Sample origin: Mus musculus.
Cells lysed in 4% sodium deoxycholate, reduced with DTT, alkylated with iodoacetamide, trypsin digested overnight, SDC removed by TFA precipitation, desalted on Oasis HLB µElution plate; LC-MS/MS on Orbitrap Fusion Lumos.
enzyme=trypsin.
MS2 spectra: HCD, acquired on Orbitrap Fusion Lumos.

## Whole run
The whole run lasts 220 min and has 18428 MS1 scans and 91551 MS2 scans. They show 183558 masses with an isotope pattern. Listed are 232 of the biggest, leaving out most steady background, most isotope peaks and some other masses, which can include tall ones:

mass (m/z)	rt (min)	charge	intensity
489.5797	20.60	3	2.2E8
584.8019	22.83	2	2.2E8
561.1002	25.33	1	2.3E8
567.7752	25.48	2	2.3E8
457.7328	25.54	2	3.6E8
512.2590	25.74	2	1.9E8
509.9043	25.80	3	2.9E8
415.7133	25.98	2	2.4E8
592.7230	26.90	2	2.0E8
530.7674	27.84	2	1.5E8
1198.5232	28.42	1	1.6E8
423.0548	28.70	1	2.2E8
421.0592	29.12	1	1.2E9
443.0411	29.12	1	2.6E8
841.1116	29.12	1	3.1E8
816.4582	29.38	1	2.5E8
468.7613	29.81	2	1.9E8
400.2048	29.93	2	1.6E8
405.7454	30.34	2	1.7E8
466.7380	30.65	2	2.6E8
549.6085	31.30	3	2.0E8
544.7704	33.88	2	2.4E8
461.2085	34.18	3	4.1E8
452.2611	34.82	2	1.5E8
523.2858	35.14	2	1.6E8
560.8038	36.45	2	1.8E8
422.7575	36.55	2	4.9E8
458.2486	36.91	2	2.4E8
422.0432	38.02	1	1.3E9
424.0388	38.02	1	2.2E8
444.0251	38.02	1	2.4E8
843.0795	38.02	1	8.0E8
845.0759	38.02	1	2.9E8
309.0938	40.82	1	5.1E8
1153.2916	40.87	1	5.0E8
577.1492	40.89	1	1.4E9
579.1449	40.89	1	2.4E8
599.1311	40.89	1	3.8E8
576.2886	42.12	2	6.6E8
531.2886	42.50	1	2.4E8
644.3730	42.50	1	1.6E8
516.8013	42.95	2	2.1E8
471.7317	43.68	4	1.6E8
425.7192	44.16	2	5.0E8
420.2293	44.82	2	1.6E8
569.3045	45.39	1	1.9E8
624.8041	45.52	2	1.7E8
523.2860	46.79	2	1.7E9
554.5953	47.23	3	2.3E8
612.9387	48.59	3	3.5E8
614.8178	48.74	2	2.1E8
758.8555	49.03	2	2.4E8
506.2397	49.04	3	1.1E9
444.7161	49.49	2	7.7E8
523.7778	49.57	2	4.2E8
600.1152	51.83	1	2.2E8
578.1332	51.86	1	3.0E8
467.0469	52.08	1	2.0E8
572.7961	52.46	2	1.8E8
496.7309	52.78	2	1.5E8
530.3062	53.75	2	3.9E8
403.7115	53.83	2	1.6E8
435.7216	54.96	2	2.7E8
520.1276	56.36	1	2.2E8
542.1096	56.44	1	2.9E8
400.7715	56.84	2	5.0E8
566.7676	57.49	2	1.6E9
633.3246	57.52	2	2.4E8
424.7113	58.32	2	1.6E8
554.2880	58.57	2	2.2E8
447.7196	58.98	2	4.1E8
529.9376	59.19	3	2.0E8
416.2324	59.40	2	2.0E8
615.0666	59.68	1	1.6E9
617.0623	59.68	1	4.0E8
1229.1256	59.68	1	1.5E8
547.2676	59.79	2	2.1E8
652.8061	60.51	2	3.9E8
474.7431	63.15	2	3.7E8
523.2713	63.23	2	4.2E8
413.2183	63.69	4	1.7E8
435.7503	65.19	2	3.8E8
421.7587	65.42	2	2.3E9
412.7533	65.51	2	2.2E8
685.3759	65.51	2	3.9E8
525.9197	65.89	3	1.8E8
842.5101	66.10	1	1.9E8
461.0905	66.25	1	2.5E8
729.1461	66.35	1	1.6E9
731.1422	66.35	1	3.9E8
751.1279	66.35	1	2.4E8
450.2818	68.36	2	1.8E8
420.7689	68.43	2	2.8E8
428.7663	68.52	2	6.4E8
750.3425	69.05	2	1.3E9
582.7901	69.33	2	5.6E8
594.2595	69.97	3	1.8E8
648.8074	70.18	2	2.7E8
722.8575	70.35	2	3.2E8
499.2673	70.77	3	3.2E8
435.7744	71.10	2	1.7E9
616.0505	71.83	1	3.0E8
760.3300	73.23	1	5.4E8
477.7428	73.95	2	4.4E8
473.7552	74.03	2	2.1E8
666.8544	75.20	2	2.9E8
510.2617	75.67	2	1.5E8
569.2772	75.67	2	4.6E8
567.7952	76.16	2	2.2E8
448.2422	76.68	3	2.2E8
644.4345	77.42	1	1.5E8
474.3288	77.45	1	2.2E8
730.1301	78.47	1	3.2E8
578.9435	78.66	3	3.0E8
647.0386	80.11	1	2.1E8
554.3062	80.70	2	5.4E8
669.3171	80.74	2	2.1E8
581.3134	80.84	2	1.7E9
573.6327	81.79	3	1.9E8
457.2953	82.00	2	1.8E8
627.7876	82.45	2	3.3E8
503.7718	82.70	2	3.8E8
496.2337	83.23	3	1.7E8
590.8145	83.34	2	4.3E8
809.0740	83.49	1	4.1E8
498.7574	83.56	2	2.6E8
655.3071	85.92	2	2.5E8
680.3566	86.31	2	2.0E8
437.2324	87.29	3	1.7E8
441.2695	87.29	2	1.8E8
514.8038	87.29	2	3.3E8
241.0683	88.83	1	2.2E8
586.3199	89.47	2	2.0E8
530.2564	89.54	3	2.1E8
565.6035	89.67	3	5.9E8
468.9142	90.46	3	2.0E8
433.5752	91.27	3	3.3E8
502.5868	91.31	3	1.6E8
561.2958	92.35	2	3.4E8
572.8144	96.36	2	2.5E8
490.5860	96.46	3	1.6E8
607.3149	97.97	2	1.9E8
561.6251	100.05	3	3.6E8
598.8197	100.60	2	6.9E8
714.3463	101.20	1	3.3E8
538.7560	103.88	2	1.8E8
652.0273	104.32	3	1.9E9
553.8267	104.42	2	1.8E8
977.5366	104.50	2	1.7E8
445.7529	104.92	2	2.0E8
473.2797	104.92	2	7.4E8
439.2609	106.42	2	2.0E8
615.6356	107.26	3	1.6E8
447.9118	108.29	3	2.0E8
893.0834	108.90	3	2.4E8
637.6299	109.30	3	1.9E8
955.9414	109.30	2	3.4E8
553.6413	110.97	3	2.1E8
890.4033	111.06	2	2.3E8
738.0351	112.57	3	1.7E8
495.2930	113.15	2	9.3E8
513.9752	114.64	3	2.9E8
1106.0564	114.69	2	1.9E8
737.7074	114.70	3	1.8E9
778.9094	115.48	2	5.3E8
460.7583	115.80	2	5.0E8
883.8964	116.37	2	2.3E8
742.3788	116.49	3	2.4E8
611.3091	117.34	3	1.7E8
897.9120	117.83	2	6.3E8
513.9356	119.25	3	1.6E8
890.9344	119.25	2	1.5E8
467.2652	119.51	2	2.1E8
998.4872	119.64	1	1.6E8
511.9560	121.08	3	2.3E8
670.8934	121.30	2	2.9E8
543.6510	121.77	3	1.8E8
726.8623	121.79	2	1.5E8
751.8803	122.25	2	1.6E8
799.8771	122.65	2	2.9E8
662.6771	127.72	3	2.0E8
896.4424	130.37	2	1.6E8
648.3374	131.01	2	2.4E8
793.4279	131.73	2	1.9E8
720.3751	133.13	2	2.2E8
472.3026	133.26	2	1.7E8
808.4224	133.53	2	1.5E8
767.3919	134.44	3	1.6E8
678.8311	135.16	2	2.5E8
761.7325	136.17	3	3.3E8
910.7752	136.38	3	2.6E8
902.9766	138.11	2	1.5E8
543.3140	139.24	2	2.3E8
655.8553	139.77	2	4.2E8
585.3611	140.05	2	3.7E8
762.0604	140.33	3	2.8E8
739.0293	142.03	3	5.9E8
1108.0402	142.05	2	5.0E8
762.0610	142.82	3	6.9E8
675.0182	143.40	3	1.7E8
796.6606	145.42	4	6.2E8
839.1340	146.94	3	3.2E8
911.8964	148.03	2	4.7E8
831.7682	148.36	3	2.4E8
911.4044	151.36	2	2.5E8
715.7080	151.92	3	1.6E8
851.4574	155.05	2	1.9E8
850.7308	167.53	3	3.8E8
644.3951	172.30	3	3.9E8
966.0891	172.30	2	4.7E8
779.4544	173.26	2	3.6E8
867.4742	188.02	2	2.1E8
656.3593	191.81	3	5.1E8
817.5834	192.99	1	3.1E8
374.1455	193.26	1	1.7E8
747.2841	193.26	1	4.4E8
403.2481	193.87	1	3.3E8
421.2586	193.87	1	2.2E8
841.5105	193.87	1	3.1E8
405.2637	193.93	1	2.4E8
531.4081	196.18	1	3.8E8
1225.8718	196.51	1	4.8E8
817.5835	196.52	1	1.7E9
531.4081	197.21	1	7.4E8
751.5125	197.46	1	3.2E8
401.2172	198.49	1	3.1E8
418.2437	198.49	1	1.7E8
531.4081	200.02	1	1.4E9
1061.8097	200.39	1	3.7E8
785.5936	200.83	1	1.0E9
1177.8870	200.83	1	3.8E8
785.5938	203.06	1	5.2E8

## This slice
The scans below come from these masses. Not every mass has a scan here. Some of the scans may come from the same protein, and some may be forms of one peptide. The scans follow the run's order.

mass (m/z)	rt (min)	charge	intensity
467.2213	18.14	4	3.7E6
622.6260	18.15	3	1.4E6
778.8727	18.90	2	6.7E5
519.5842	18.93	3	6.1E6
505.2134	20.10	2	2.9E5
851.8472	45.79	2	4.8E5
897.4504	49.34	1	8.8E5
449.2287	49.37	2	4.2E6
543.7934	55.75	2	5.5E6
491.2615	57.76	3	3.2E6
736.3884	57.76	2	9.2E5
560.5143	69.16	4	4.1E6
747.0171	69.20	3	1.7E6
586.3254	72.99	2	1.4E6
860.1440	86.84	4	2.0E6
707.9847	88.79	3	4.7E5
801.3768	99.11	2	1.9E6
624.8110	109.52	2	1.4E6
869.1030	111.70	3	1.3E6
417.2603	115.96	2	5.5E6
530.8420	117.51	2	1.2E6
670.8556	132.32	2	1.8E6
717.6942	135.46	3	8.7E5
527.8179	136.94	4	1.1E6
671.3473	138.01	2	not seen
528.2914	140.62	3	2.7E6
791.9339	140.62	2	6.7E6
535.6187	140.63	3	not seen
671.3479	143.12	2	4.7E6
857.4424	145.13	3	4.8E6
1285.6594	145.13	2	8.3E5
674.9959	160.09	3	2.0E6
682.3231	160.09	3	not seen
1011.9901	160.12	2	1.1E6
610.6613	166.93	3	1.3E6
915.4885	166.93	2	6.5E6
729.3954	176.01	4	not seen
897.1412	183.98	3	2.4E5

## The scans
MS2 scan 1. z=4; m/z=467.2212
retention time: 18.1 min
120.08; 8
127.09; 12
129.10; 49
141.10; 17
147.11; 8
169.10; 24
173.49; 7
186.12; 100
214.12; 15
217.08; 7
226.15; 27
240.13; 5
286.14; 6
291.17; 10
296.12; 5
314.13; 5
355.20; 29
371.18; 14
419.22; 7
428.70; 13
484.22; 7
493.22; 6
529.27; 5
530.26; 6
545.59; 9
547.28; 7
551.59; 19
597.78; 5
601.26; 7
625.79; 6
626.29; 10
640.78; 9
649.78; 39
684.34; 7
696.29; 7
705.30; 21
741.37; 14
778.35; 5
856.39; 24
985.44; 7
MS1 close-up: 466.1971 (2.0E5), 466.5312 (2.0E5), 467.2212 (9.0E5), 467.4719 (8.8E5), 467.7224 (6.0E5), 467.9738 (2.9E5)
Peptide call: NVPKEPSEEN(+0.98)GHQQGSK
Estimated confidence: 0.99
Other possibilities: none in contention
Peak labels: y1-H2O at 129.10, y1 at 147.11, a2 at 186.12, b2 at 214.12, internal SE at 217.08, internal PK at 226.15, y8³⁺ at 286.14, y3 at 291.17, internal EPS-H2O at 296.12, internal EPS at 314.13, internal PKE at 355.20, y7²⁺ at 371.18, y4 at 419.22, y8²⁺ at 428.70, y9-H2O²⁺ at 484.22, y9²⁺ at 493.22, y5-H2O at 529.27, y5-NH3 at 530.26, y5 at 547.28, y15³⁺ at 551.59, y11²⁺ at 601.26, y12-H2O²⁺ at 640.78, y12²⁺ at 649.78, y6 at 684.34, y13-H2O²⁺ at 705.30, y7 at 741.37, y14²⁺ at 778.35, y8 at 856.39, y9 at 985.44

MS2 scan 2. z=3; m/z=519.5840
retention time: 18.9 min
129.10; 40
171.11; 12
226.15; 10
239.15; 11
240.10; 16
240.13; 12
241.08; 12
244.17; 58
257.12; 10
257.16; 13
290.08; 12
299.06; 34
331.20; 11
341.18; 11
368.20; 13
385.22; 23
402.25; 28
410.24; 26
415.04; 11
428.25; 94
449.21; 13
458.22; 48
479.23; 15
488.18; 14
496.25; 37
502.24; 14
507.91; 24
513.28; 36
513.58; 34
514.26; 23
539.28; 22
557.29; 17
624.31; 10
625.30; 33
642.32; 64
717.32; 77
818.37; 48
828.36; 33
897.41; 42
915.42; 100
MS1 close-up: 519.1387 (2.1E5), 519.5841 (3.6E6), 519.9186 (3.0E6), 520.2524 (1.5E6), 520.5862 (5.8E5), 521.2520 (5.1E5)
Peptide call: KQQQEPTC(+57.02)EPSPK
Estimated confidence: 0.99
Other possibilities: none in contention
Peak labels: y1-H2O at 129.10, y2-H2O at 226.15, b2-H2O at 239.15, b2-NH3 at 240.13, y2 at 244.17, internal QQ at 257.12, b2 at 257.16, internal C(+57.02)E at 290.08, y3 at 331.20, b3-NH3 at 368.20, b3 at 385.22, y4-H2O at 410.24, y4 at 428.25, y8-H2O²⁺ at 449.21, y8²⁺ at 458.22, internal EPTC(+57.02) at 488.18, b4-NH3 at 496.25, b4 at 513.28, p-H2O³⁺ at 513.58, y5-H2O at 539.28, y5 at 557.29, b5-H2O at 624.31, b5-NH3 at 625.30, b5 at 642.32, y6 at 717.32, y7 at 818.37, y8-H2O at 897.41, y8 at 915.42

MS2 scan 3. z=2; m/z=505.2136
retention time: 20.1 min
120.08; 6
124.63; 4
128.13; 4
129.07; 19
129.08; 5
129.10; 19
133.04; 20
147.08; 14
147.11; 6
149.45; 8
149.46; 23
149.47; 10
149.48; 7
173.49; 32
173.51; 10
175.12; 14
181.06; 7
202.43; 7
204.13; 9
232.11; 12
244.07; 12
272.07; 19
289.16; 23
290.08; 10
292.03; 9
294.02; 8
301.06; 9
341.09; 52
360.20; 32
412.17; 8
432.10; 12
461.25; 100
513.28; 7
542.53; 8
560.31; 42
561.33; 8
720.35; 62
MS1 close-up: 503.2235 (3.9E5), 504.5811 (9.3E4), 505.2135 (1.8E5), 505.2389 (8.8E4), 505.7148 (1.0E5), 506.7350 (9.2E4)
Peptide call: EC(+57.02)C(+57.02)VTAGGR
Estimated confidence: 0.99
Other possibilities: none in contention
Peak labels: internal AG at 129.07, immonium C(cam) at 133.04, y1 at 175.12, b2-H2O at 272.07, y3 at 289.16, b2 at 290.08, y4 at 360.20, b3-H2O at 432.10, y5 at 461.25, y6 at 560.31, y7 at 720.35

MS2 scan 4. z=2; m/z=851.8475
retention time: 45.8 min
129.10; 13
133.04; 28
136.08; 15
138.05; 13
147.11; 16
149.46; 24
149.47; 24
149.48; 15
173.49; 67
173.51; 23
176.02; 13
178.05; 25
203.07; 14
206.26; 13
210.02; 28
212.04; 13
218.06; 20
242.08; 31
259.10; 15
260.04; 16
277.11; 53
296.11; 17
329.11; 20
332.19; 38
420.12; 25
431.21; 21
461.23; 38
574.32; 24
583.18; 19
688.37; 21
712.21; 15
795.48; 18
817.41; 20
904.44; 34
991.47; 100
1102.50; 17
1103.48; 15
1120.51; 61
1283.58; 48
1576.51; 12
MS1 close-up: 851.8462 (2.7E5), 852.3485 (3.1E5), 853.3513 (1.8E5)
Peptide call: DSGC(+57.02)YESSENLENAK
Estimated confidence: 0.99
Other possibilities: none in contention
Peak labels: y1-H2O at 129.10, immonium C(cam) at 133.04, immonium Y at 136.08, y1 at 147.11, b2 at 203.07, internal GC(+57.02) at 218.06, b3-H2O at 242.08, y3 at 332.19, b4 at 420.12, y4 at 461.23, y5 at 574.32, b5 at 583.18, y6 at 688.37, b6 at 712.21, y7 at 817.41, y8 at 904.44, y9 at 991.47, y10-H2O at 1102.50, y10-NH3 at 1103.48, y10 at 1120.51, y11 at 1283.58

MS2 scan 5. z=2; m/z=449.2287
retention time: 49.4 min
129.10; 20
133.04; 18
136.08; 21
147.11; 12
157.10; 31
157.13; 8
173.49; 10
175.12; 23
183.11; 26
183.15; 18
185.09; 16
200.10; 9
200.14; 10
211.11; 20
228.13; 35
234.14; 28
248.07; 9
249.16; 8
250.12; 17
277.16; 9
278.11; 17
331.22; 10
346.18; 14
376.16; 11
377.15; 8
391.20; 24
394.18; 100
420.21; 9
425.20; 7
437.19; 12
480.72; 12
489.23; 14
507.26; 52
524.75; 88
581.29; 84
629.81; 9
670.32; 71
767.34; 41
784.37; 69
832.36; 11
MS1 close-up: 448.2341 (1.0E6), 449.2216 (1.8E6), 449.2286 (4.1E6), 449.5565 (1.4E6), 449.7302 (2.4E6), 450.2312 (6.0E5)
Peptide call: INYLC(+57.02)SK
Estimated confidence: 0.99
Other possibilities: none in contention
Peak labels: y1-H2O at 129.10, immonium C(cam) at 133.04, immonium Y at 136.08, y1 at 147.11, a2 at 200.14, b2-NH3 at 211.11, b2 at 228.13, y2 at 234.14, internal C(+57.02)S at 248.07, internal YL-CO at 249.16, internal NY-CO at 250.12, internal YL at 277.16, internal NY at 278.11, y3-H2O at 376.16, y3-NH3 at 377.15, b3 at 391.20, y3 at 394.18, internal YLC(+57.02) at 437.19, y4 at 507.26, y5 at 670.32, y6-NH3 at 767.34, y6 at 784.37

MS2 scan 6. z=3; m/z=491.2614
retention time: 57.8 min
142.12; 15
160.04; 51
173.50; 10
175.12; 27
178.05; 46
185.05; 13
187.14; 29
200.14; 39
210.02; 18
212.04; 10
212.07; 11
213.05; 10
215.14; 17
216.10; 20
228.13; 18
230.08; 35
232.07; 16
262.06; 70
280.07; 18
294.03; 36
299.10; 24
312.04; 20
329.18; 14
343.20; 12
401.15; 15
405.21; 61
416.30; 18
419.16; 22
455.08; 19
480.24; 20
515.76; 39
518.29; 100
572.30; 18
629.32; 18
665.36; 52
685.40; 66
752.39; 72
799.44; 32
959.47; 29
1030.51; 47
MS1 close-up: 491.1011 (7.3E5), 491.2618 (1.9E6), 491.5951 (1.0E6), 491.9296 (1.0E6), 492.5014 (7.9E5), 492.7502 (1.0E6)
Peptide call: LTNIAC(+57.02)NPGDKLR
Estimated confidence: 0.99
Other possibilities: none in contention
Peak labels: y1 at 175.12, a2 at 187.14, y3-NH3²⁺ at 200.14, b2 at 215.14, b3 at 329.18, y6²⁺ at 343.20, y3 at 416.30, y8²⁺ at 480.24, y9²⁺ at 515.76, y10²⁺ at 572.30, y11²⁺ at 629.32, y6 at 685.40, y7 at 799.44, y8 at 959.47, y9 at 1030.51
Likely interfering peptide: DNSFITER [z=2] - b2 at 230.08, y3 at 405.21, y4 at 518.29, y5 at 665.36, y6 at 752.39

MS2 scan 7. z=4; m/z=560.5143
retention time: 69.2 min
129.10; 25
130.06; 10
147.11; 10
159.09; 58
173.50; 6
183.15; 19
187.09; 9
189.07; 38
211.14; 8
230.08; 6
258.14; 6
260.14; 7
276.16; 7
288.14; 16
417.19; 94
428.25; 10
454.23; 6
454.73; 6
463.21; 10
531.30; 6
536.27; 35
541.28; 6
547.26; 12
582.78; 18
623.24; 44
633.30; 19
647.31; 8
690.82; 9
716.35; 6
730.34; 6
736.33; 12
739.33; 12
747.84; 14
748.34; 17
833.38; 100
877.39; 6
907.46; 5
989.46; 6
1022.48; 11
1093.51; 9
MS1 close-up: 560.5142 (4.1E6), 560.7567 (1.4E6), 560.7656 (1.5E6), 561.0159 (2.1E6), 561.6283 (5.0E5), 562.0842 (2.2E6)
Peptide call: KLGEMWNN(+0.98)TAADDKQPYEK
Estimated confidence: 0.85
Other possibilities: KLGEMWN(+0.98)NTAADDKQPYEK 0.15
Localization is not certain.
Peak labels under the best match: y1-H2O at 129.10, y1 at 147.11, immonium W at 159.09, y2-H2O at 258.14, y2 at 276.16, b4 at 428.25, y7²⁺ at 454.23, y7²⁺ 13C at 454.73, y4 at 536.27, b5-H2O at 541.28, y9²⁺ at 547.26, y10²⁺ at 582.78, y11²⁺ at 633.30, y12²⁺ at 690.82, y13-NH3²⁺ at 739.33, y13²⁺ at 747.84, y13²⁺ 13C at 748.34, y7 at 907.46, y8 at 1022.48, y9 at 1093.51

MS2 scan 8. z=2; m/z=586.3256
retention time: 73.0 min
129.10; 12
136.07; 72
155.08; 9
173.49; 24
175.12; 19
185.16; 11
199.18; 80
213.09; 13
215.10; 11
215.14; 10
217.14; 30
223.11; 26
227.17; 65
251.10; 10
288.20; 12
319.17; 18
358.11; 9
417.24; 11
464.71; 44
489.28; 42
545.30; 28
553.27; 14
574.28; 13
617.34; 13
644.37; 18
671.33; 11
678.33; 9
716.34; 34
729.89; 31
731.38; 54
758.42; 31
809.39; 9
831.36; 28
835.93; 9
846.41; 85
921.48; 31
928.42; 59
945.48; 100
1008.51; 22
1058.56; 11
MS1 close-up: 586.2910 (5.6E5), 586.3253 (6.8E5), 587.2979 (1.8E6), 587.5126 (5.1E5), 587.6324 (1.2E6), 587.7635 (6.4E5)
Peptide call: LLVDNQGLSGR
Estimated confidence: 0.99
Other possibilities: none in contention
Peak labels: y1 at 175.12, a2 at 199.18, internal VD at 215.10, b2 at 227.17, y3 at 319.17, y5 at 489.28, y6 at 617.34, y7 at 731.38, y8 at 846.41, y9 at 945.48, y10 at 1058.56

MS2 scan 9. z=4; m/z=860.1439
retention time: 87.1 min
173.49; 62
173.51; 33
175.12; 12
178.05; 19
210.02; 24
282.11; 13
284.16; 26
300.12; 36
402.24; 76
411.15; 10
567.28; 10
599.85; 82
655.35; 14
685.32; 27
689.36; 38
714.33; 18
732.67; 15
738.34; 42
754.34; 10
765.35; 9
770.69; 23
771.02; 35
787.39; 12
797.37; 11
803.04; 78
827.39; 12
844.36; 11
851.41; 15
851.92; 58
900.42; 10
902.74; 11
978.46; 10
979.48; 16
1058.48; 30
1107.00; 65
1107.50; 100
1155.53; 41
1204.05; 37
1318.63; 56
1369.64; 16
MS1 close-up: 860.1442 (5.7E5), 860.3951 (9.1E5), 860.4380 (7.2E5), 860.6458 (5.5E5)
Peptide call: STLAETEPSDPPPPYSDFHPNNQESTLSHSR
Estimated confidence: 0.90
Other possibilities: none in contention
Peak labels: y1 at 175.12, internal PSD-H2O at 282.11, b3-H2O at 284.16, internal PSD at 300.12, y12²⁺ at 685.32, b7-H2O at 714.33, y19³⁺ at 738.34, y20³⁺ at 770.69, y20³⁺ 13C at 771.02, y21³⁺ at 803.04, y14²⁺ at 827.39, y24³⁺ at 902.74, y18²⁺ at 1058.48, y19²⁺ at 1107.00, y19²⁺ 13C at 1107.50, y20²⁺ at 1155.53, y21²⁺ at 1204.05, y12 at 1369.64

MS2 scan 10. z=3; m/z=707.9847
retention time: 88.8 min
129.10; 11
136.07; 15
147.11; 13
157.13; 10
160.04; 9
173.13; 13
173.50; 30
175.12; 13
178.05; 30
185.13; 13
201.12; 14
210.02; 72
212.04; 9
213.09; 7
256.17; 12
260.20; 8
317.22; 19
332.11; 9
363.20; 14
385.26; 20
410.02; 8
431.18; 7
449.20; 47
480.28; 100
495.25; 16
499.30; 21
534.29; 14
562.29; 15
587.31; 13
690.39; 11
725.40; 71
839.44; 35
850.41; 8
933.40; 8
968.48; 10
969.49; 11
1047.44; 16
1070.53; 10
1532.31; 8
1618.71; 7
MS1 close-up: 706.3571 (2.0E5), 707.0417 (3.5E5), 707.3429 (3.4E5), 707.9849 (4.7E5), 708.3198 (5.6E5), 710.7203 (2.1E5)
Peptide call: VTDDMYAEQTENPENPLR
Estimated confidence: 0.90
Other possibilities: none in contention
Peak labels: immonium Y at 136.07, a2 at 173.13, y1 at 175.12, b2 at 201.12, internal TDD at 332.11, y6²⁺ at 363.20, y3 at 385.26, b4 at 431.18, y4 at 499.30, y6 at 725.40, y7 at 839.44, y8 at 968.48, y8 13C at 969.49

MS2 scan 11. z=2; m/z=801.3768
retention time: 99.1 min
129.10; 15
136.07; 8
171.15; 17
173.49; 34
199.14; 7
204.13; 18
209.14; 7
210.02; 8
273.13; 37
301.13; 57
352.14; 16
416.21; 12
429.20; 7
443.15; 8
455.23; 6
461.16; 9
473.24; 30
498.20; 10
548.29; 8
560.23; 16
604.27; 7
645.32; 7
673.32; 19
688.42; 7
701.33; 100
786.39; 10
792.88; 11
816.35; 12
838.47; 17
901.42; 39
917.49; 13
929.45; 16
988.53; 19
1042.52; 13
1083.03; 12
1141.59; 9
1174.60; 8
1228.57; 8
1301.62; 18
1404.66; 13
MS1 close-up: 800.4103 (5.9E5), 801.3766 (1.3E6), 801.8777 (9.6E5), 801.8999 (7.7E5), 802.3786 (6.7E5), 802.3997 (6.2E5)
Peptide call: HYC(+57.02)VILDPMGPDGK
Estimated confidence: 0.99
Other possibilities: none in contention
Peak labels: y1-H2O at 129.10, immonium Y at 136.07, y2 at 204.13, a2 at 273.13, b2 at 301.13, y4 at 416.21, b3-H2O at 443.15, y5-H2O at 455.23, b3 at 461.16, y5 at 473.24, internal PMGPD at 498.20, b4 at 560.23, y6 at 604.27, a5 at 645.32, b5 at 673.32, y7 at 701.33, b6 at 786.39, y8 at 816.35, b7 at 901.42, y9 at 929.45, y10 at 1042.52, y11 at 1141.59, y12 at 1301.62
Likely interfering peptide: VVDDWANDGWGLKK [z=2] - b2 at 199.14, b4 at 429.20, y8 at 917.49, y9 at 988.53, y10 at 1174.60, y12 at 1404.66

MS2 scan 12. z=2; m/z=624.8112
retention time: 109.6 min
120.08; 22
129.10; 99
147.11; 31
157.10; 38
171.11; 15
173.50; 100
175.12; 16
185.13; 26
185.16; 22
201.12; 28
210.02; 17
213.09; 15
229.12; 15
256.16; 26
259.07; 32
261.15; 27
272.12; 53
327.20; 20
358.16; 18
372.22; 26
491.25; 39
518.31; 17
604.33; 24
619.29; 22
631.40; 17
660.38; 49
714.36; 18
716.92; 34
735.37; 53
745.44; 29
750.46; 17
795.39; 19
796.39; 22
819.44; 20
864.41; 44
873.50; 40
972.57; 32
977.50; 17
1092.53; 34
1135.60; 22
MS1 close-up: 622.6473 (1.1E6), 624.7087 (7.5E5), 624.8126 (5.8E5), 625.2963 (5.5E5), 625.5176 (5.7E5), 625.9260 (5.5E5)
Peptide call: GVDLEMLTENK
Estimated confidence: 0.99
Other possibilities: none in contention
Peak labels: a2 at 129.10, y1 at 147.11, b2 at 157.10, y2 at 261.15, b3 at 272.12, y4 at 491.25, y5 at 604.33, y6 at 735.37, y7 at 864.41, y8 at 977.50, y9 at 1092.53
Likely interfering peptide: LAAAILGGVDQIHIKPGAK [z=3] - b2 at 185.13, b3 at 256.16, b4 at 327.20, y4 at 372.22, y7 at 750.46

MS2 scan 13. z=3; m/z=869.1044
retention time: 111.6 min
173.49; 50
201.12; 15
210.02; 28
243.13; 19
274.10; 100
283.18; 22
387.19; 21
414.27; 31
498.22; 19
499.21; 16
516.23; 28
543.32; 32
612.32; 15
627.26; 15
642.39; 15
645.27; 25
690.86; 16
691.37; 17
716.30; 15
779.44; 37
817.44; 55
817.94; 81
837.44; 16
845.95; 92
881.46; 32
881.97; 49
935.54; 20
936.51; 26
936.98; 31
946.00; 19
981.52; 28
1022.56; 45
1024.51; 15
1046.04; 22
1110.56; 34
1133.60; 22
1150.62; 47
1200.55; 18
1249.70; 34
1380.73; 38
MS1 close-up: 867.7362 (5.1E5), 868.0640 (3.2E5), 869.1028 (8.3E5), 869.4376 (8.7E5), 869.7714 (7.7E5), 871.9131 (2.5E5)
Peptide call: TGDLEEAQAGPGVMVQSGVHVEGPLK
Estimated confidence: 0.99
Other possibilities: none in contention
Peak labels: internal LE at 243.13, b3 at 274.10, b4 at 387.19, y4 at 414.27, b5-H2O at 498.22, b5 at 516.23, y5 at 543.32, internal PGVMVQ at 612.32, b6-H2O at 627.26, y6 at 642.39, b6 at 645.27, y13²⁺ at 690.86, y13²⁺ 13C at 691.37, b7 at 716.30, y7 at 779.44, y16²⁺ at 817.44, y16²⁺ 13C at 817.94, y17-NH3²⁺ at 837.44, y17²⁺ at 845.95, y18²⁺ at 881.46, y18²⁺ 13C at 881.97, y9 at 935.54, y19-NH3²⁺ at 936.98, y10 at 1022.56, y11-NH3 at 1133.60, y11 at 1150.62, y12 at 1249.70, y13 at 1380.73

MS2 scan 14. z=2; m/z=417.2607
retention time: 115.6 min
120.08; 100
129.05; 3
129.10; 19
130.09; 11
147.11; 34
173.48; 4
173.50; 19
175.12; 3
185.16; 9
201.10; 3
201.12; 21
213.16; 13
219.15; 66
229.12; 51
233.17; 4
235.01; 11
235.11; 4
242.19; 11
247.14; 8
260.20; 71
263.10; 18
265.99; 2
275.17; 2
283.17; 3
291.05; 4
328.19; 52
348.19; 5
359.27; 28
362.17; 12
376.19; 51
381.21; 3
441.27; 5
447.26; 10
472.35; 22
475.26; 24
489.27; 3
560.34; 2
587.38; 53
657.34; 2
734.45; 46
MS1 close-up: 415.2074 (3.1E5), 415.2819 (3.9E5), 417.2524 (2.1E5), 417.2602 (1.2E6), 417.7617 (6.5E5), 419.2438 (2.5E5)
Peptide call: VFDIVLK
Estimated confidence: 0.99
Other possibilities: none in contention
Peak labels: immonium F at 120.08, y1-H2O at 129.10, y1-NH3 at 130.09, y1 at 147.11, internal IV-CO at 185.16, internal DI-CO at 201.12, internal IV at 213.16, a2 at 219.15, internal DI at 229.12, internal FD-CO at 235.11, y2-H2O at 242.19, b2 at 247.14, y2 at 260.20, internal FD at 263.10, internal DIV at 328.19, y3 at 359.27, b3 at 362.17, internal FDI at 376.19, internal DIVL at 441.27, a4 at 447.26, y4 at 472.35, b4 at 475.26, y5 at 587.38, y6 at 734.45

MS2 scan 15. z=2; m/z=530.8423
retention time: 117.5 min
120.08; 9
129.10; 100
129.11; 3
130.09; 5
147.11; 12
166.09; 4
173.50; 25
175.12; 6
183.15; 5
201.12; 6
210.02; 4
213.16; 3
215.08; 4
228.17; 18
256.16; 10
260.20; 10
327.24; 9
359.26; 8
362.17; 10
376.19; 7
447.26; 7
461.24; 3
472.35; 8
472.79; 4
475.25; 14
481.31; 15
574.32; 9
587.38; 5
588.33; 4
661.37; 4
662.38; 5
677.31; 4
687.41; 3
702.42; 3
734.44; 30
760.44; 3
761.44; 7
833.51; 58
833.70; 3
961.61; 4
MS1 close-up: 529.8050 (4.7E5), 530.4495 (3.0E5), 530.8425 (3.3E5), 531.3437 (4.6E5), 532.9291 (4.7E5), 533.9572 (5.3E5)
Relative to scan 14, this peptide measures about 227.16 Da heavier. The peaks in common include that scan's y1, y2, y3, y4, y5 and y6. Moved by the same mass: that scan's b4 to 702.42 (b6 here).
Peptide call: VKVFDIVLK
Estimated confidence: 0.99
Other possibilities: none in contention
Peak labels: immonium F at 120.08, y1-H2O at 129.10, y1-NH3 at 130.09, y1 at 147.11, internal IV at 213.16, b2 at 228.17, y2 at 260.20, b3 at 327.24, y3 at 359.26, internal VFD at 362.17, internal FDI at 376.19, y4 at 472.35, y8-NH3²⁺ at 472.79, internal VFDI at 475.25, y8²⁺ at 481.31, y5 at 587.38, b6 at 702.42, y6 at 734.44, y7 at 833.51, y8 at 961.61

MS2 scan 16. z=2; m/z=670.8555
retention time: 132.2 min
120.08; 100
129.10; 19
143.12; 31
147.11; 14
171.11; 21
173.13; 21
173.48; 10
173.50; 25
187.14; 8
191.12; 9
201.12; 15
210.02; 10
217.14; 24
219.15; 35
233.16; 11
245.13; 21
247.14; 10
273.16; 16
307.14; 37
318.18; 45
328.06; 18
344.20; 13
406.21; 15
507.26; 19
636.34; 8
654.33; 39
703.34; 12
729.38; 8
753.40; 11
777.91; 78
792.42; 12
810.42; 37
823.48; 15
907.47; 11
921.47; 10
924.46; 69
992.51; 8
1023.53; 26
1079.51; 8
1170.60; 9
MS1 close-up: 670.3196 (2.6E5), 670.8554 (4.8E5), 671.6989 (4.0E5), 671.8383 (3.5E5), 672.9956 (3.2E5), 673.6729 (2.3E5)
Peptide call: GIFVNGVFTVC(+57.02)K
Estimated confidence: 0.99
Other possibilities: none in contention
Peak labels: immonium F at 120.08, y1-H2O at 129.10, a2 at 143.12, y1 at 147.11, b2 at 171.11, internal TV-CO at 173.13, internal TV at 201.12, internal FV-CO at 219.15, internal FV at 247.14, y2 at 307.14, b3 at 318.18, y3 at 406.21, y4 at 507.26, y5 at 654.33, y6 at 753.40, y7 at 810.42, y8 at 924.46, y9 at 1023.53, y10 at 1170.60

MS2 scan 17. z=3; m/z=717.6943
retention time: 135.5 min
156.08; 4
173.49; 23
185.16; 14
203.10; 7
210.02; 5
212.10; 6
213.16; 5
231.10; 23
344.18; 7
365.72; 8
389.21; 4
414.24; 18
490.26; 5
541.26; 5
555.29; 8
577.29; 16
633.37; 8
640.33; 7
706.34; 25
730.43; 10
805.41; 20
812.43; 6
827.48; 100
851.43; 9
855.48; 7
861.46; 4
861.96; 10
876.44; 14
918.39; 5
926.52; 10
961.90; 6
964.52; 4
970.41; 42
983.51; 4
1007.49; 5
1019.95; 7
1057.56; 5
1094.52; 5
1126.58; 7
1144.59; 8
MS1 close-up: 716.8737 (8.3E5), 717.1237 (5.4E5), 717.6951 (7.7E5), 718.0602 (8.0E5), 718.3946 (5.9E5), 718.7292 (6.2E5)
Peptide call: KELLELEAMSMAVESTGNAK
Estimated confidence: 0.99
Other possibilities: none in contention
Peak labels: y4 at 389.21, y5 at 490.26, y6 at 577.29, y7 at 706.34, y8 at 805.41, b7 at 855.48, y9 at 876.44, b8 at 926.52, y10 at 1007.49, b9 at 1057.56, y11 at 1094.52, b10-H2O at 1126.58, b10 at 1144.59
Likely interfering peptide: TELPVTENVQTIPPPYVVR [z=3] - b2 at 231.10, b3 at 344.18, y5 at 633.37, y6 at 730.43, y7 at 827.48, b9 at 983.51

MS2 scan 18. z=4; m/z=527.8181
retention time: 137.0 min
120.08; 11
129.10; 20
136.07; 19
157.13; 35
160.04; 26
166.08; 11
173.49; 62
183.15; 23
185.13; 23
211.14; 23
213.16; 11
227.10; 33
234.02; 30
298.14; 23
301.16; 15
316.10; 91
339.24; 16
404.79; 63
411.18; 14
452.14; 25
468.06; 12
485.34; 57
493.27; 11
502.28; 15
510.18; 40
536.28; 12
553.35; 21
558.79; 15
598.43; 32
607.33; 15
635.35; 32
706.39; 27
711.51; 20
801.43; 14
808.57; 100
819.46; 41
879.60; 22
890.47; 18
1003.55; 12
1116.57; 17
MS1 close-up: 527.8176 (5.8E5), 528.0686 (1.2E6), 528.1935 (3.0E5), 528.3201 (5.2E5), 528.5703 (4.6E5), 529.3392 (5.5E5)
Peptide call: LAN(+0.98)GLHLVPSPEAPILPLKK
Estimated confidence: 0.85
Other possibilities: none in contention
Peak labels: y1-H2O at 129.10, a2 at 157.13, internal PI-CO at 183.15, b2 at 185.13, internal PI at 211.14, internal LV at 213.16, internal PE at 227.10, internal PEA at 298.14, internal PLK at 339.24, y7²⁺ at 404.79, internal PSPE at 411.18, y4 at 485.34, b10-H2O²⁺ at 493.27, b10²⁺ at 502.28, y10²⁺ at 553.35, y5 at 598.43, b6 at 607.33, y6 at 711.51, y7 at 808.57, b8 at 819.46, y8 at 879.60, b10 at 1003.55

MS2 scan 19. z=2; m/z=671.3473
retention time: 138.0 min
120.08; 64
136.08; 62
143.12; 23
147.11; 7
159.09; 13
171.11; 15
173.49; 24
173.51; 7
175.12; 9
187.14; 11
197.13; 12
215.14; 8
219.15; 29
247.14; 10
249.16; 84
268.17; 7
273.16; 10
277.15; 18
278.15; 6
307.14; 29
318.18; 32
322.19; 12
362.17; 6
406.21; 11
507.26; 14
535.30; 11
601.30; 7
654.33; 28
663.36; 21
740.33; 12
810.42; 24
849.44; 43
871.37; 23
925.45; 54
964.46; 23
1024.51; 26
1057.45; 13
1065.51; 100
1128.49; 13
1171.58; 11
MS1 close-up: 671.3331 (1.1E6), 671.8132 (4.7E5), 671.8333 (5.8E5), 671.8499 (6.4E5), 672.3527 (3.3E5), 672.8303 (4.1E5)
Against scan 16, the neutral mass is about 0.98 Da heavier. Recurring here: that scan's b2, b3, y1, y2, y3, y4, y5 and y7. Moved by the same mass: that scan's y8 to 925.45, y9 to 1024.51, y10 to 1171.58.
Peptide call: GIFVN(+0.98)GVFTVC(+57.02)K
Estimated confidence: 0.99
Other possibilities: none in contention
Peak labels: immonium F at 120.08, a2 at 143.12, y1 at 147.11, b2 at 171.11, y2 at 307.14, b3 at 318.18, internal FVN(+0.98) at 362.17, y3 at 406.21, y4 at 507.26, y5 at 654.33, y7 at 810.42, y8 at 925.45, y9 at 1024.51, y10 at 1171.58

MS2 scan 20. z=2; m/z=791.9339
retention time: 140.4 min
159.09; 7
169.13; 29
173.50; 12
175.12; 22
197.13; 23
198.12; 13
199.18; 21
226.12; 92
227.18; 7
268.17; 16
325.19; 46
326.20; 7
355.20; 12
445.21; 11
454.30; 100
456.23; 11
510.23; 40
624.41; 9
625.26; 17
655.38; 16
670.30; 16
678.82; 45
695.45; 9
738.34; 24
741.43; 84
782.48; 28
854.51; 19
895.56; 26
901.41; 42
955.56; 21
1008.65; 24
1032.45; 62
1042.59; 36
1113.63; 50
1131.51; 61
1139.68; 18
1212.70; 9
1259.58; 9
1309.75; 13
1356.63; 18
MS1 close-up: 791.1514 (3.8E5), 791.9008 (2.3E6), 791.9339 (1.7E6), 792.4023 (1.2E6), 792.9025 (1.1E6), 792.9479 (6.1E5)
Peptide call: WSPVASTLPELVQR
Estimated confidence: 0.99
Other possibilities: none in contention
Peak labels: immonium W at 159.09, y1 at 175.12, internal PVA at 268.17, internal SPVA at 355.20, y12²⁺ at 655.38, y6 at 741.43, y7 at 854.51, y8 at 955.56, y9 at 1042.59, y10 at 1113.63, y11 at 1212.70, y12 at 1309.75
Likely interfering peptide: ASTNAMLISAGLPPLK [z=2] - b5 at 445.21, y4 at 454.30, y6 at 624.41, y7 at 695.45, y8 at 782.48, y9 at 895.56, y10 at 1008.65, y11 at 1139.68

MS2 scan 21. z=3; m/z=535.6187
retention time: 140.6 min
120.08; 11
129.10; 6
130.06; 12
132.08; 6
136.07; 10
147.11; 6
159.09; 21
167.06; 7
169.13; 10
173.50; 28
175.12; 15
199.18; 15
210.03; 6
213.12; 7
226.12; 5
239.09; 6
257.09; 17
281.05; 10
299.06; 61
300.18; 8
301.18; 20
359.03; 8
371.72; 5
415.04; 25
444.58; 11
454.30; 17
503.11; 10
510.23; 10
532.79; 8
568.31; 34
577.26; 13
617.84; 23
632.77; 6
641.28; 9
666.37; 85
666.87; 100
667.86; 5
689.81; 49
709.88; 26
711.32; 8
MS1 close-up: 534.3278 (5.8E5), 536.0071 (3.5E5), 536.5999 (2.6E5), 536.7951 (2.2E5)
Peptide call: WSPVASTLPELVQR, carrying a sodium ion in place of a proton (+21.982 Da) at an undetermined site
Estimated confidence: 0.40
Other possibilities: none in contention
Peak labels: immonium W at 159.09, y1 at 175.12, y12³⁺ at 444.58, y9²⁺ at 532.79, y10²⁺ at 568.31, y11²⁺ at 617.84, y12²⁺ at 666.37, y12²⁺ 13C at 666.87, y13²⁺ at 709.88

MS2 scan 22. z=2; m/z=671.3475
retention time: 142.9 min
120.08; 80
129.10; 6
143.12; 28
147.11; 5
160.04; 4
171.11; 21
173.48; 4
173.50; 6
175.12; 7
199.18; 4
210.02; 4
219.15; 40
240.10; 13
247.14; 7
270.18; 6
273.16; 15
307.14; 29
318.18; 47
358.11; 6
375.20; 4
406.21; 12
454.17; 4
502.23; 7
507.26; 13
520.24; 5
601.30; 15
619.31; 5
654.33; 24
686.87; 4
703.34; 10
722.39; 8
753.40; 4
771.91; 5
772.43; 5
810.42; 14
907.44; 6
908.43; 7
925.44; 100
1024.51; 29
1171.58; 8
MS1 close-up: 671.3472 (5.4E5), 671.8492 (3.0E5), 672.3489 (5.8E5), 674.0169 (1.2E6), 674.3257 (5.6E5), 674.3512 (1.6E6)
Same precursor as scan 19, but 5 min later. Shared peaks include that scan's y2, y3, y4, y5, y7, y8, y9 and y10.
Peptide call: GIFVN(+0.98)GVFTVC(+57.02)K
Estimated confidence: 0.99
Other possibilities: none in contention
Peak labels: immonium F at 120.08, y1-H2O at 129.10, a2 at 143.12, y1 at 147.11, b2 at 171.11, internal FV-CO at 219.15, internal FV at 247.14, y2 at 307.14, b3 at 318.18, y3 at 406.21, y4 at 507.26, y5 at 654.33, y6 at 753.40, y7 at 810.42, y8-H2O at 907.44, y8-H2O 13C at 908.43, y8 at 925.44, y9 at 1024.51, y10 at 1171.58

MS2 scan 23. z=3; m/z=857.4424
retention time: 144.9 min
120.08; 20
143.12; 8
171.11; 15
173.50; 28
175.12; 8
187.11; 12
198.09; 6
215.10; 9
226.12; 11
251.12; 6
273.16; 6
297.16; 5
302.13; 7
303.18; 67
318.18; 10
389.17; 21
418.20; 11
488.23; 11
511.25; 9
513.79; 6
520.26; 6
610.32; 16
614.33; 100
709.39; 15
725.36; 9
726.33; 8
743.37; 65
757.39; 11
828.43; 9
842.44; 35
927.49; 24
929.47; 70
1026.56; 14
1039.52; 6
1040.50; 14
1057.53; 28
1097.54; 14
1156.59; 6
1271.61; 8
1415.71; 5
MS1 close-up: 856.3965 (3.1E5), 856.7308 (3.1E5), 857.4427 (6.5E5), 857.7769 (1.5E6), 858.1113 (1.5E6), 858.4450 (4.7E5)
Peptide call: AVFPQN(+0.98)GLVVSSVDVQSVEPVDQR
Estimated confidence: 0.95
Other possibilities: none in contention
Peak labels: immonium F at 120.08, a2 at 143.12, b2 at 171.11, y1 at 175.12, internal VS at 187.11, internal VD at 215.10, internal PQ at 226.12, internal SVD at 302.13, y2 at 303.18, b3 at 318.18, internal SSVD at 389.17, y3 at 418.20, internal PQN(+0.98)GL at 511.25, y9-H2O²⁺ at 520.26, internal PQN(+0.98)GLV at 610.32, y5 at 614.33, y6-H2O at 725.36, y6-NH3 at 726.33, y6 at 743.37, b8 at 828.43, y7 at 842.44, b9 at 927.49, y8 at 929.47, b10 at 1026.56, y9-H2O at 1039.52, y9-NH3 at 1040.50, y9 at 1057.53, y10 at 1156.59, y11 at 1271.61

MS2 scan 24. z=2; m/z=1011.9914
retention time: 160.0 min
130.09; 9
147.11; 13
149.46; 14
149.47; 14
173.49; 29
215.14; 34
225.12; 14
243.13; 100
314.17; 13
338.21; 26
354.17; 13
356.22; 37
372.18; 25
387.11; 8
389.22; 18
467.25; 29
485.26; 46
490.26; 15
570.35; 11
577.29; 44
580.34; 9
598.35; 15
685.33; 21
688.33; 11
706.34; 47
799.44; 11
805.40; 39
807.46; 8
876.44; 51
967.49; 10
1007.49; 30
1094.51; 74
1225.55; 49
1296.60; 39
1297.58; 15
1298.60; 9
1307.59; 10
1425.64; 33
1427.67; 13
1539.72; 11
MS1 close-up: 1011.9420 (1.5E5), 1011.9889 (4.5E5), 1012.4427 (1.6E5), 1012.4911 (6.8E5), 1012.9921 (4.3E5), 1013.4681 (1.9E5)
Against scan 17, the neutral mass is about 128.09 Da lighter. The peaks in common include that scan's y4, y5, y6, y7, y8, y9, y10 and y11.
Peptide call: ELLELEAMSMAVESTGNAK
Estimated confidence: 0.99
Other possibilities: none in contention
Peak labels: y1-NH3 at 130.09, y1 at 147.11, a2 at 215.14, b2-H2O at 225.12, b2 at 243.13, internal LEA at 314.17, b3-H2O at 338.21, internal ELE-H2O at 354.17, b3 at 356.22, internal ELE at 372.18, y4 at 389.22, b4-H2O at 467.25, b4 at 485.26, y5 at 490.26, a5 at 570.35, y6 at 577.29, b5-H2O at 580.34, b5 at 598.35, y7-H2O at 688.33, y7 at 706.34, y8 at 805.40, y9 at 876.44, y10 at 1007.49, y11 at 1094.51, y12 at 1225.55, y13 at 1296.60, y14 at 1425.64

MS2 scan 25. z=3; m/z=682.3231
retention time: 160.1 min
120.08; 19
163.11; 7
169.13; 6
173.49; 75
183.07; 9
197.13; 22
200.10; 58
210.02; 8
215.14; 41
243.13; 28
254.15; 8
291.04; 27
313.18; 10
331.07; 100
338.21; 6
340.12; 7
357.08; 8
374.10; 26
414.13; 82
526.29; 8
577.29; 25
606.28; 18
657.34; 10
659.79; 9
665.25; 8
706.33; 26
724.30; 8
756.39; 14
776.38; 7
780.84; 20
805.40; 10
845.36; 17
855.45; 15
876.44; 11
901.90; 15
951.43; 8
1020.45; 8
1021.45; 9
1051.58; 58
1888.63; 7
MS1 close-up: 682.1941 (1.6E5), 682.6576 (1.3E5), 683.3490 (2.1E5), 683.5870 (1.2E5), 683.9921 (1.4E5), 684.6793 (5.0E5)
Peptide call: ELLELEAMSMAVESTGNAK and a sodium ion in place of a proton (+21.982 Da), position not fixed by the fragments
Estimated confidence: 0.40
Other possibilities: none in contention
Peak labels: a2 at 215.14, b2 at 243.13, b3-H2O at 338.21, y6 at 577.29, y7 at 706.33, y14²⁺ at 724.30, y15²⁺ at 780.84, y16²⁺ at 845.36, y17²⁺ at 901.90, b8 at 951.43, b9-H2O at 1020.45, b9-H2O 13C at 1021.45

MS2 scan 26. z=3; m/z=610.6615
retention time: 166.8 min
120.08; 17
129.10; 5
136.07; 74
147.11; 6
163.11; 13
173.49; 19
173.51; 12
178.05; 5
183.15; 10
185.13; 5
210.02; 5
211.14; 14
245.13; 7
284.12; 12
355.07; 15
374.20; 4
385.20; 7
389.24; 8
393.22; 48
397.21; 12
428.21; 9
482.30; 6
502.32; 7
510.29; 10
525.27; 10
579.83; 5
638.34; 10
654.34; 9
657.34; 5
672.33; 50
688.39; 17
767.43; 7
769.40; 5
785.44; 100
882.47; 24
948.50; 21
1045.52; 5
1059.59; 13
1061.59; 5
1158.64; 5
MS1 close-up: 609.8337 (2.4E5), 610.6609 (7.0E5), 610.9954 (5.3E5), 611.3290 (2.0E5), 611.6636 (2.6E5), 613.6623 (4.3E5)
Peptide call: LAQDPFPLYPGELLEK
Estimated confidence: 0.99
Other possibilities: none in contention
Peak labels: immonium F at 120.08, y1-H2O at 129.10, immonium Y at 136.07, y1 at 147.11, internal PL-CO at 183.15, b2 at 185.13, internal PL at 211.14, internal PF at 245.13, internal PGE at 284.12, internal PLY at 374.20, y3 at 389.24, y7²⁺ at 393.22, internal PGEL at 397.21, b4 at 428.21, y4 at 502.32, internal PGELL at 510.29, b5 at 525.27, y10²⁺ at 579.83, b6 at 672.33, y6 at 688.39, y7-H2O at 767.43, b7 at 769.40, y7 at 785.44, b8 at 882.47, y8 at 948.50, b9 at 1045.52, y9 at 1061.59, y10 at 1158.64

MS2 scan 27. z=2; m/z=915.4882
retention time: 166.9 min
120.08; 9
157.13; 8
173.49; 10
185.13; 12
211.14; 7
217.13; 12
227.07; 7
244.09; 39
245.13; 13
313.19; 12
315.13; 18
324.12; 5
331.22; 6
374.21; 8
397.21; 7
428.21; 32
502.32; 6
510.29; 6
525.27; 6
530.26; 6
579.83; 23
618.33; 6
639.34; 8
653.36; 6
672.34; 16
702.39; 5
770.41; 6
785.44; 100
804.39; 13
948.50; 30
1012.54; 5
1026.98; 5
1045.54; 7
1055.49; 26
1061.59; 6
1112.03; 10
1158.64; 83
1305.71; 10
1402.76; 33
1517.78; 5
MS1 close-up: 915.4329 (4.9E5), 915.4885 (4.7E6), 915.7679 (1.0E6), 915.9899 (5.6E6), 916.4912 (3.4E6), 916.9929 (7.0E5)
The same neutral mass as scan 26, in a different charge state and at about the same time. Recurring here: scan 26's b6, b9, y4, y7, y8, y9, y10 and y10²⁺.
Peptide call: LAQDPFPLYPGELLEK
Estimated confidence: 0.99
Other possibilities: none in contention
Peak labels: immonium F at 120.08, a2 at 157.13, b2 at 185.13, internal PL at 211.14, internal PF-CO at 217.13, internal QD at 244.09, internal PF at 245.13, b3 at 313.19, internal AQD at 315.13, internal PLY at 374.21, internal PGEL at 397.21, b4 at 428.21, y4 at 502.32, internal PGELL at 510.29, b5 at 525.27, y10²⁺ at 579.83, internal PFPLY at 618.33, internal PGELLE at 639.34, y11²⁺ at 653.36, b6 at 672.34, y7 at 785.44, y8 at 948.50, b9 at 1045.54, y9 at 1061.59, y10 at 1158.64, y11 at 1305.71, y12 at 1402.76, y13 at 1517.78

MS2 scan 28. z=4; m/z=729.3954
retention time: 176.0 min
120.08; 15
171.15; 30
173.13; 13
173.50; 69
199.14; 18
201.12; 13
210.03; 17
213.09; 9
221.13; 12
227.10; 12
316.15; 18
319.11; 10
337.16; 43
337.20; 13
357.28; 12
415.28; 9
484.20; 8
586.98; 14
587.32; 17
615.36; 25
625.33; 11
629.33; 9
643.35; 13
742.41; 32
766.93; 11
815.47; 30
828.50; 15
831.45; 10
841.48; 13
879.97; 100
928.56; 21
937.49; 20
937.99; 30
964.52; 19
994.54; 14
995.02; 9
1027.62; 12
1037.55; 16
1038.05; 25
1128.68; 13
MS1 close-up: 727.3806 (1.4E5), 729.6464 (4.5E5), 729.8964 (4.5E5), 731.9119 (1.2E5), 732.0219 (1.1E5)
Peptide call: VVFGPELVSLDPEEQFTVLSLSAGRPK
Estimated confidence: 0.99
Other possibilities: none in contention
Peak labels: immonium F at 120.08, a2 at 171.15, internal SL-CO at 173.13, b2 at 199.14, internal SL at 201.12, internal DP at 213.09, internal PE at 227.10, internal SLD at 316.15, internal PEEQ at 484.20, y16³⁺ at 586.98, y16³⁺ 13C at 587.32, y6 at 615.36, y17³⁺ at 625.33, b6 at 629.33, b7 at 742.41, y14²⁺ at 766.93, y8 at 815.47, y15²⁺ at 831.45, b8 at 841.48, y16²⁺ at 879.97, y9 at 928.56, y17²⁺ at 937.49, y17²⁺ 13C at 937.99, y10 at 1027.62, y19²⁺ at 1037.55, y19²⁺ 13C at 1038.05, y11 at 1128.68

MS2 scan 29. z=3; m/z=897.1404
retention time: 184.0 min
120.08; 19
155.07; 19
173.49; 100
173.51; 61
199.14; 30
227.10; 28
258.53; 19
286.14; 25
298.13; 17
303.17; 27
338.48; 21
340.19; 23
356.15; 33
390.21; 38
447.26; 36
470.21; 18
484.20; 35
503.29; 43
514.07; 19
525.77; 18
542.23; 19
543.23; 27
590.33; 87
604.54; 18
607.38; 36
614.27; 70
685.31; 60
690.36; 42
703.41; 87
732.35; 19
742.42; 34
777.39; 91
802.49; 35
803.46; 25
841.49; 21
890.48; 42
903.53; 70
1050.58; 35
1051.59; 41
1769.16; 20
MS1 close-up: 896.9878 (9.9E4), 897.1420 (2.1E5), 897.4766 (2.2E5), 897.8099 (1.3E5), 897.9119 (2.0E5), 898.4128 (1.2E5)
Compared with scan 28, this peptide measures about 225.15 Da lighter. The peaks in common include scan 28's b2, b7 and b8. Moved by the same mass: scan 28's y6 to 390.21 (y4 here), y8 to 590.33 (y6 here), y9 to 703.41 (y7 here), y11 to 903.53 (y9 here).
Peptide call: VVFGPELVSLDPEEQFTVLSLSAGR
Estimated confidence: 0.90
Other possibilities: none in contention
Peak labels: immonium F at 120.08, b2 at 199.14, y3 at 303.17, internal PEL at 340.19, internal PEE at 356.15, y4 at 390.21, y5 at 503.29, y6 at 590.33, y7 at 703.41, b7 at 742.42, y8 at 802.49, b8 at 841.49, y9 at 903.53, y10 at 1050.58

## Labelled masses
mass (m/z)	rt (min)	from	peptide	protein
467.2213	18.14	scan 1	NVPKEPSEEN(+0.98)GHQQGSK	Pyhin1
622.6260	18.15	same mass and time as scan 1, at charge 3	NVPKEPSEEN(+0.98)GHQQGSK	Pyhin1
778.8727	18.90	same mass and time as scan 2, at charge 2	KQQQEPTC(+57.02)EPSPK	Hmga2
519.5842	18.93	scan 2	KQQQEPTC(+57.02)EPSPK	Hmga2
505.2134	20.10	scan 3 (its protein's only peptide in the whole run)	EC(+57.02)C(+57.02)VTAGGR	Rrp9 (rests on one peptide)
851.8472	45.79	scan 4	DSGC(+57.02)YESSENLENAK	Sash1
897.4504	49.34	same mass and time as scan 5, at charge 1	INYLC(+57.02)SK	Pyhin1 (or a close relative)
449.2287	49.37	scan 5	INYLC(+57.02)SK	Pyhin1 (or a close relative)
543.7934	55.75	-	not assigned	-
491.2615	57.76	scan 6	LTNIAC(+57.02)NPGDKLR	Pyhin1 (or a close relative)
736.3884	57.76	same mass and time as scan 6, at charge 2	LTNIAC(+57.02)NPGDKLR	Pyhin1 (or a close relative)
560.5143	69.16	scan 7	KLGEMWNN(+0.98)TAADDKQPYEK (site uncertain)	Hmgb1
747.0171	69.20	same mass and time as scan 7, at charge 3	KLGEMWNN(+0.98)TAADDKQPYEK (site uncertain)	Hmgb1
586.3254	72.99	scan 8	LLVDNQGLSGR	Sash1
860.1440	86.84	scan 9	STLAETEPSDPPPPYSDFHPNNQESTLSHSR	Abraxas2
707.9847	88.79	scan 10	VTDDMYAEQTENPENPLR	Qrich1
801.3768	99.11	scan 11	HYC(+57.02)VILDPMGPDGK	Mvp
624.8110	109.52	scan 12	GVDLEMLTENK	Sash1
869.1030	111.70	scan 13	TGDLEEAQAGPGVMVQSGVHVEGPLK	Abcd1
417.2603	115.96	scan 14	VFDIVLK	Pyhin1 (or a close relative)
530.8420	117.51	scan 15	VKVFDIVLK	Pyhin1 (or a close relative)
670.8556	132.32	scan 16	GIFVNGVFTVC(+57.02)K	Pyhin1 (or a close relative)
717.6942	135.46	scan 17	KELLELEAMSMAVESTGNAK	Mvp
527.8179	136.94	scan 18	LAN(+0.98)GLHLVPSPEAPILPLKK	Sash1
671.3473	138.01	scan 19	GIFVN(+0.98)GVFTVC(+57.02)K	Pyhin1 (or a close relative)
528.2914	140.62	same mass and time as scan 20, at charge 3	WSPVASTLPELVQR	Dctn2
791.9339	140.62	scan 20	WSPVASTLPELVQR	Dctn2
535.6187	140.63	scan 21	WSPVASTLPELVQR, carrying a sodium ion in place of a proton (+21.982 Da) at an undetermined site (only a guess)	Dctn2, if the peptide is right
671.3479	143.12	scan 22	GIFVN(+0.98)GVFTVC(+57.02)K	Pyhin1 (or a close relative)
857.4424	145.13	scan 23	AVFPQN(+0.98)GLVVSSVDVQSVEPVDQR	Mvp
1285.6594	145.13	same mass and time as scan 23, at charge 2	AVFPQN(+0.98)GLVVSSVDVQSVEPVDQR	Mvp
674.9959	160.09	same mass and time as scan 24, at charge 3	ELLELEAMSMAVESTGNAK	Mvp
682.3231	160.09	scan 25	ELLELEAMSMAVESTGNAK with a sodium ion in place of a proton (+21.982 Da) (unlocalised) (only a guess)	Mvp, if the peptide is right
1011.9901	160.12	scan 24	ELLELEAMSMAVESTGNAK	Mvp
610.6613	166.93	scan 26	LAQDPFPLYPGELLEK	Mvp
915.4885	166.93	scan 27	LAQDPFPLYPGELLEK	Mvp
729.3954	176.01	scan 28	VVFGPELVSLDPEEQFTVLSLSAGRPK	Mvp
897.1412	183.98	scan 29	VVFGPELVSLDPEEQFTVLSLSAGR	Mvp

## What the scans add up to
- Scans 1, 5, 6, 14, 15, 16, 19 and 22: 6 peptides of Pyrin and HIN domain-containing protein 1 (Pyhin1, Q8BV49). These scans cover residues 219-235, 269-277, 331-337, 340-351 and 378-390 of its 420 residues. 5 of the peptides could also come from a close relative.
- Scans 4, 8, 12 and 18: 4 peptides of SAM and SH3 domain-containing protein 1 (Sash1, P59808). These scans cover residues 703-713, 717-731, 987-1006 and 1073-1083 of its 1230 residues.
- Scans 11, 17, 23, 24, 26, 27, 28 and 29: 7 peptides of Major vault protein (Mvp, Q9EQK5). These scans cover residues 92-107, 280-293, 480-506, 626-649 and 704-723 of its 861 residues. Scan 25 may belong here too.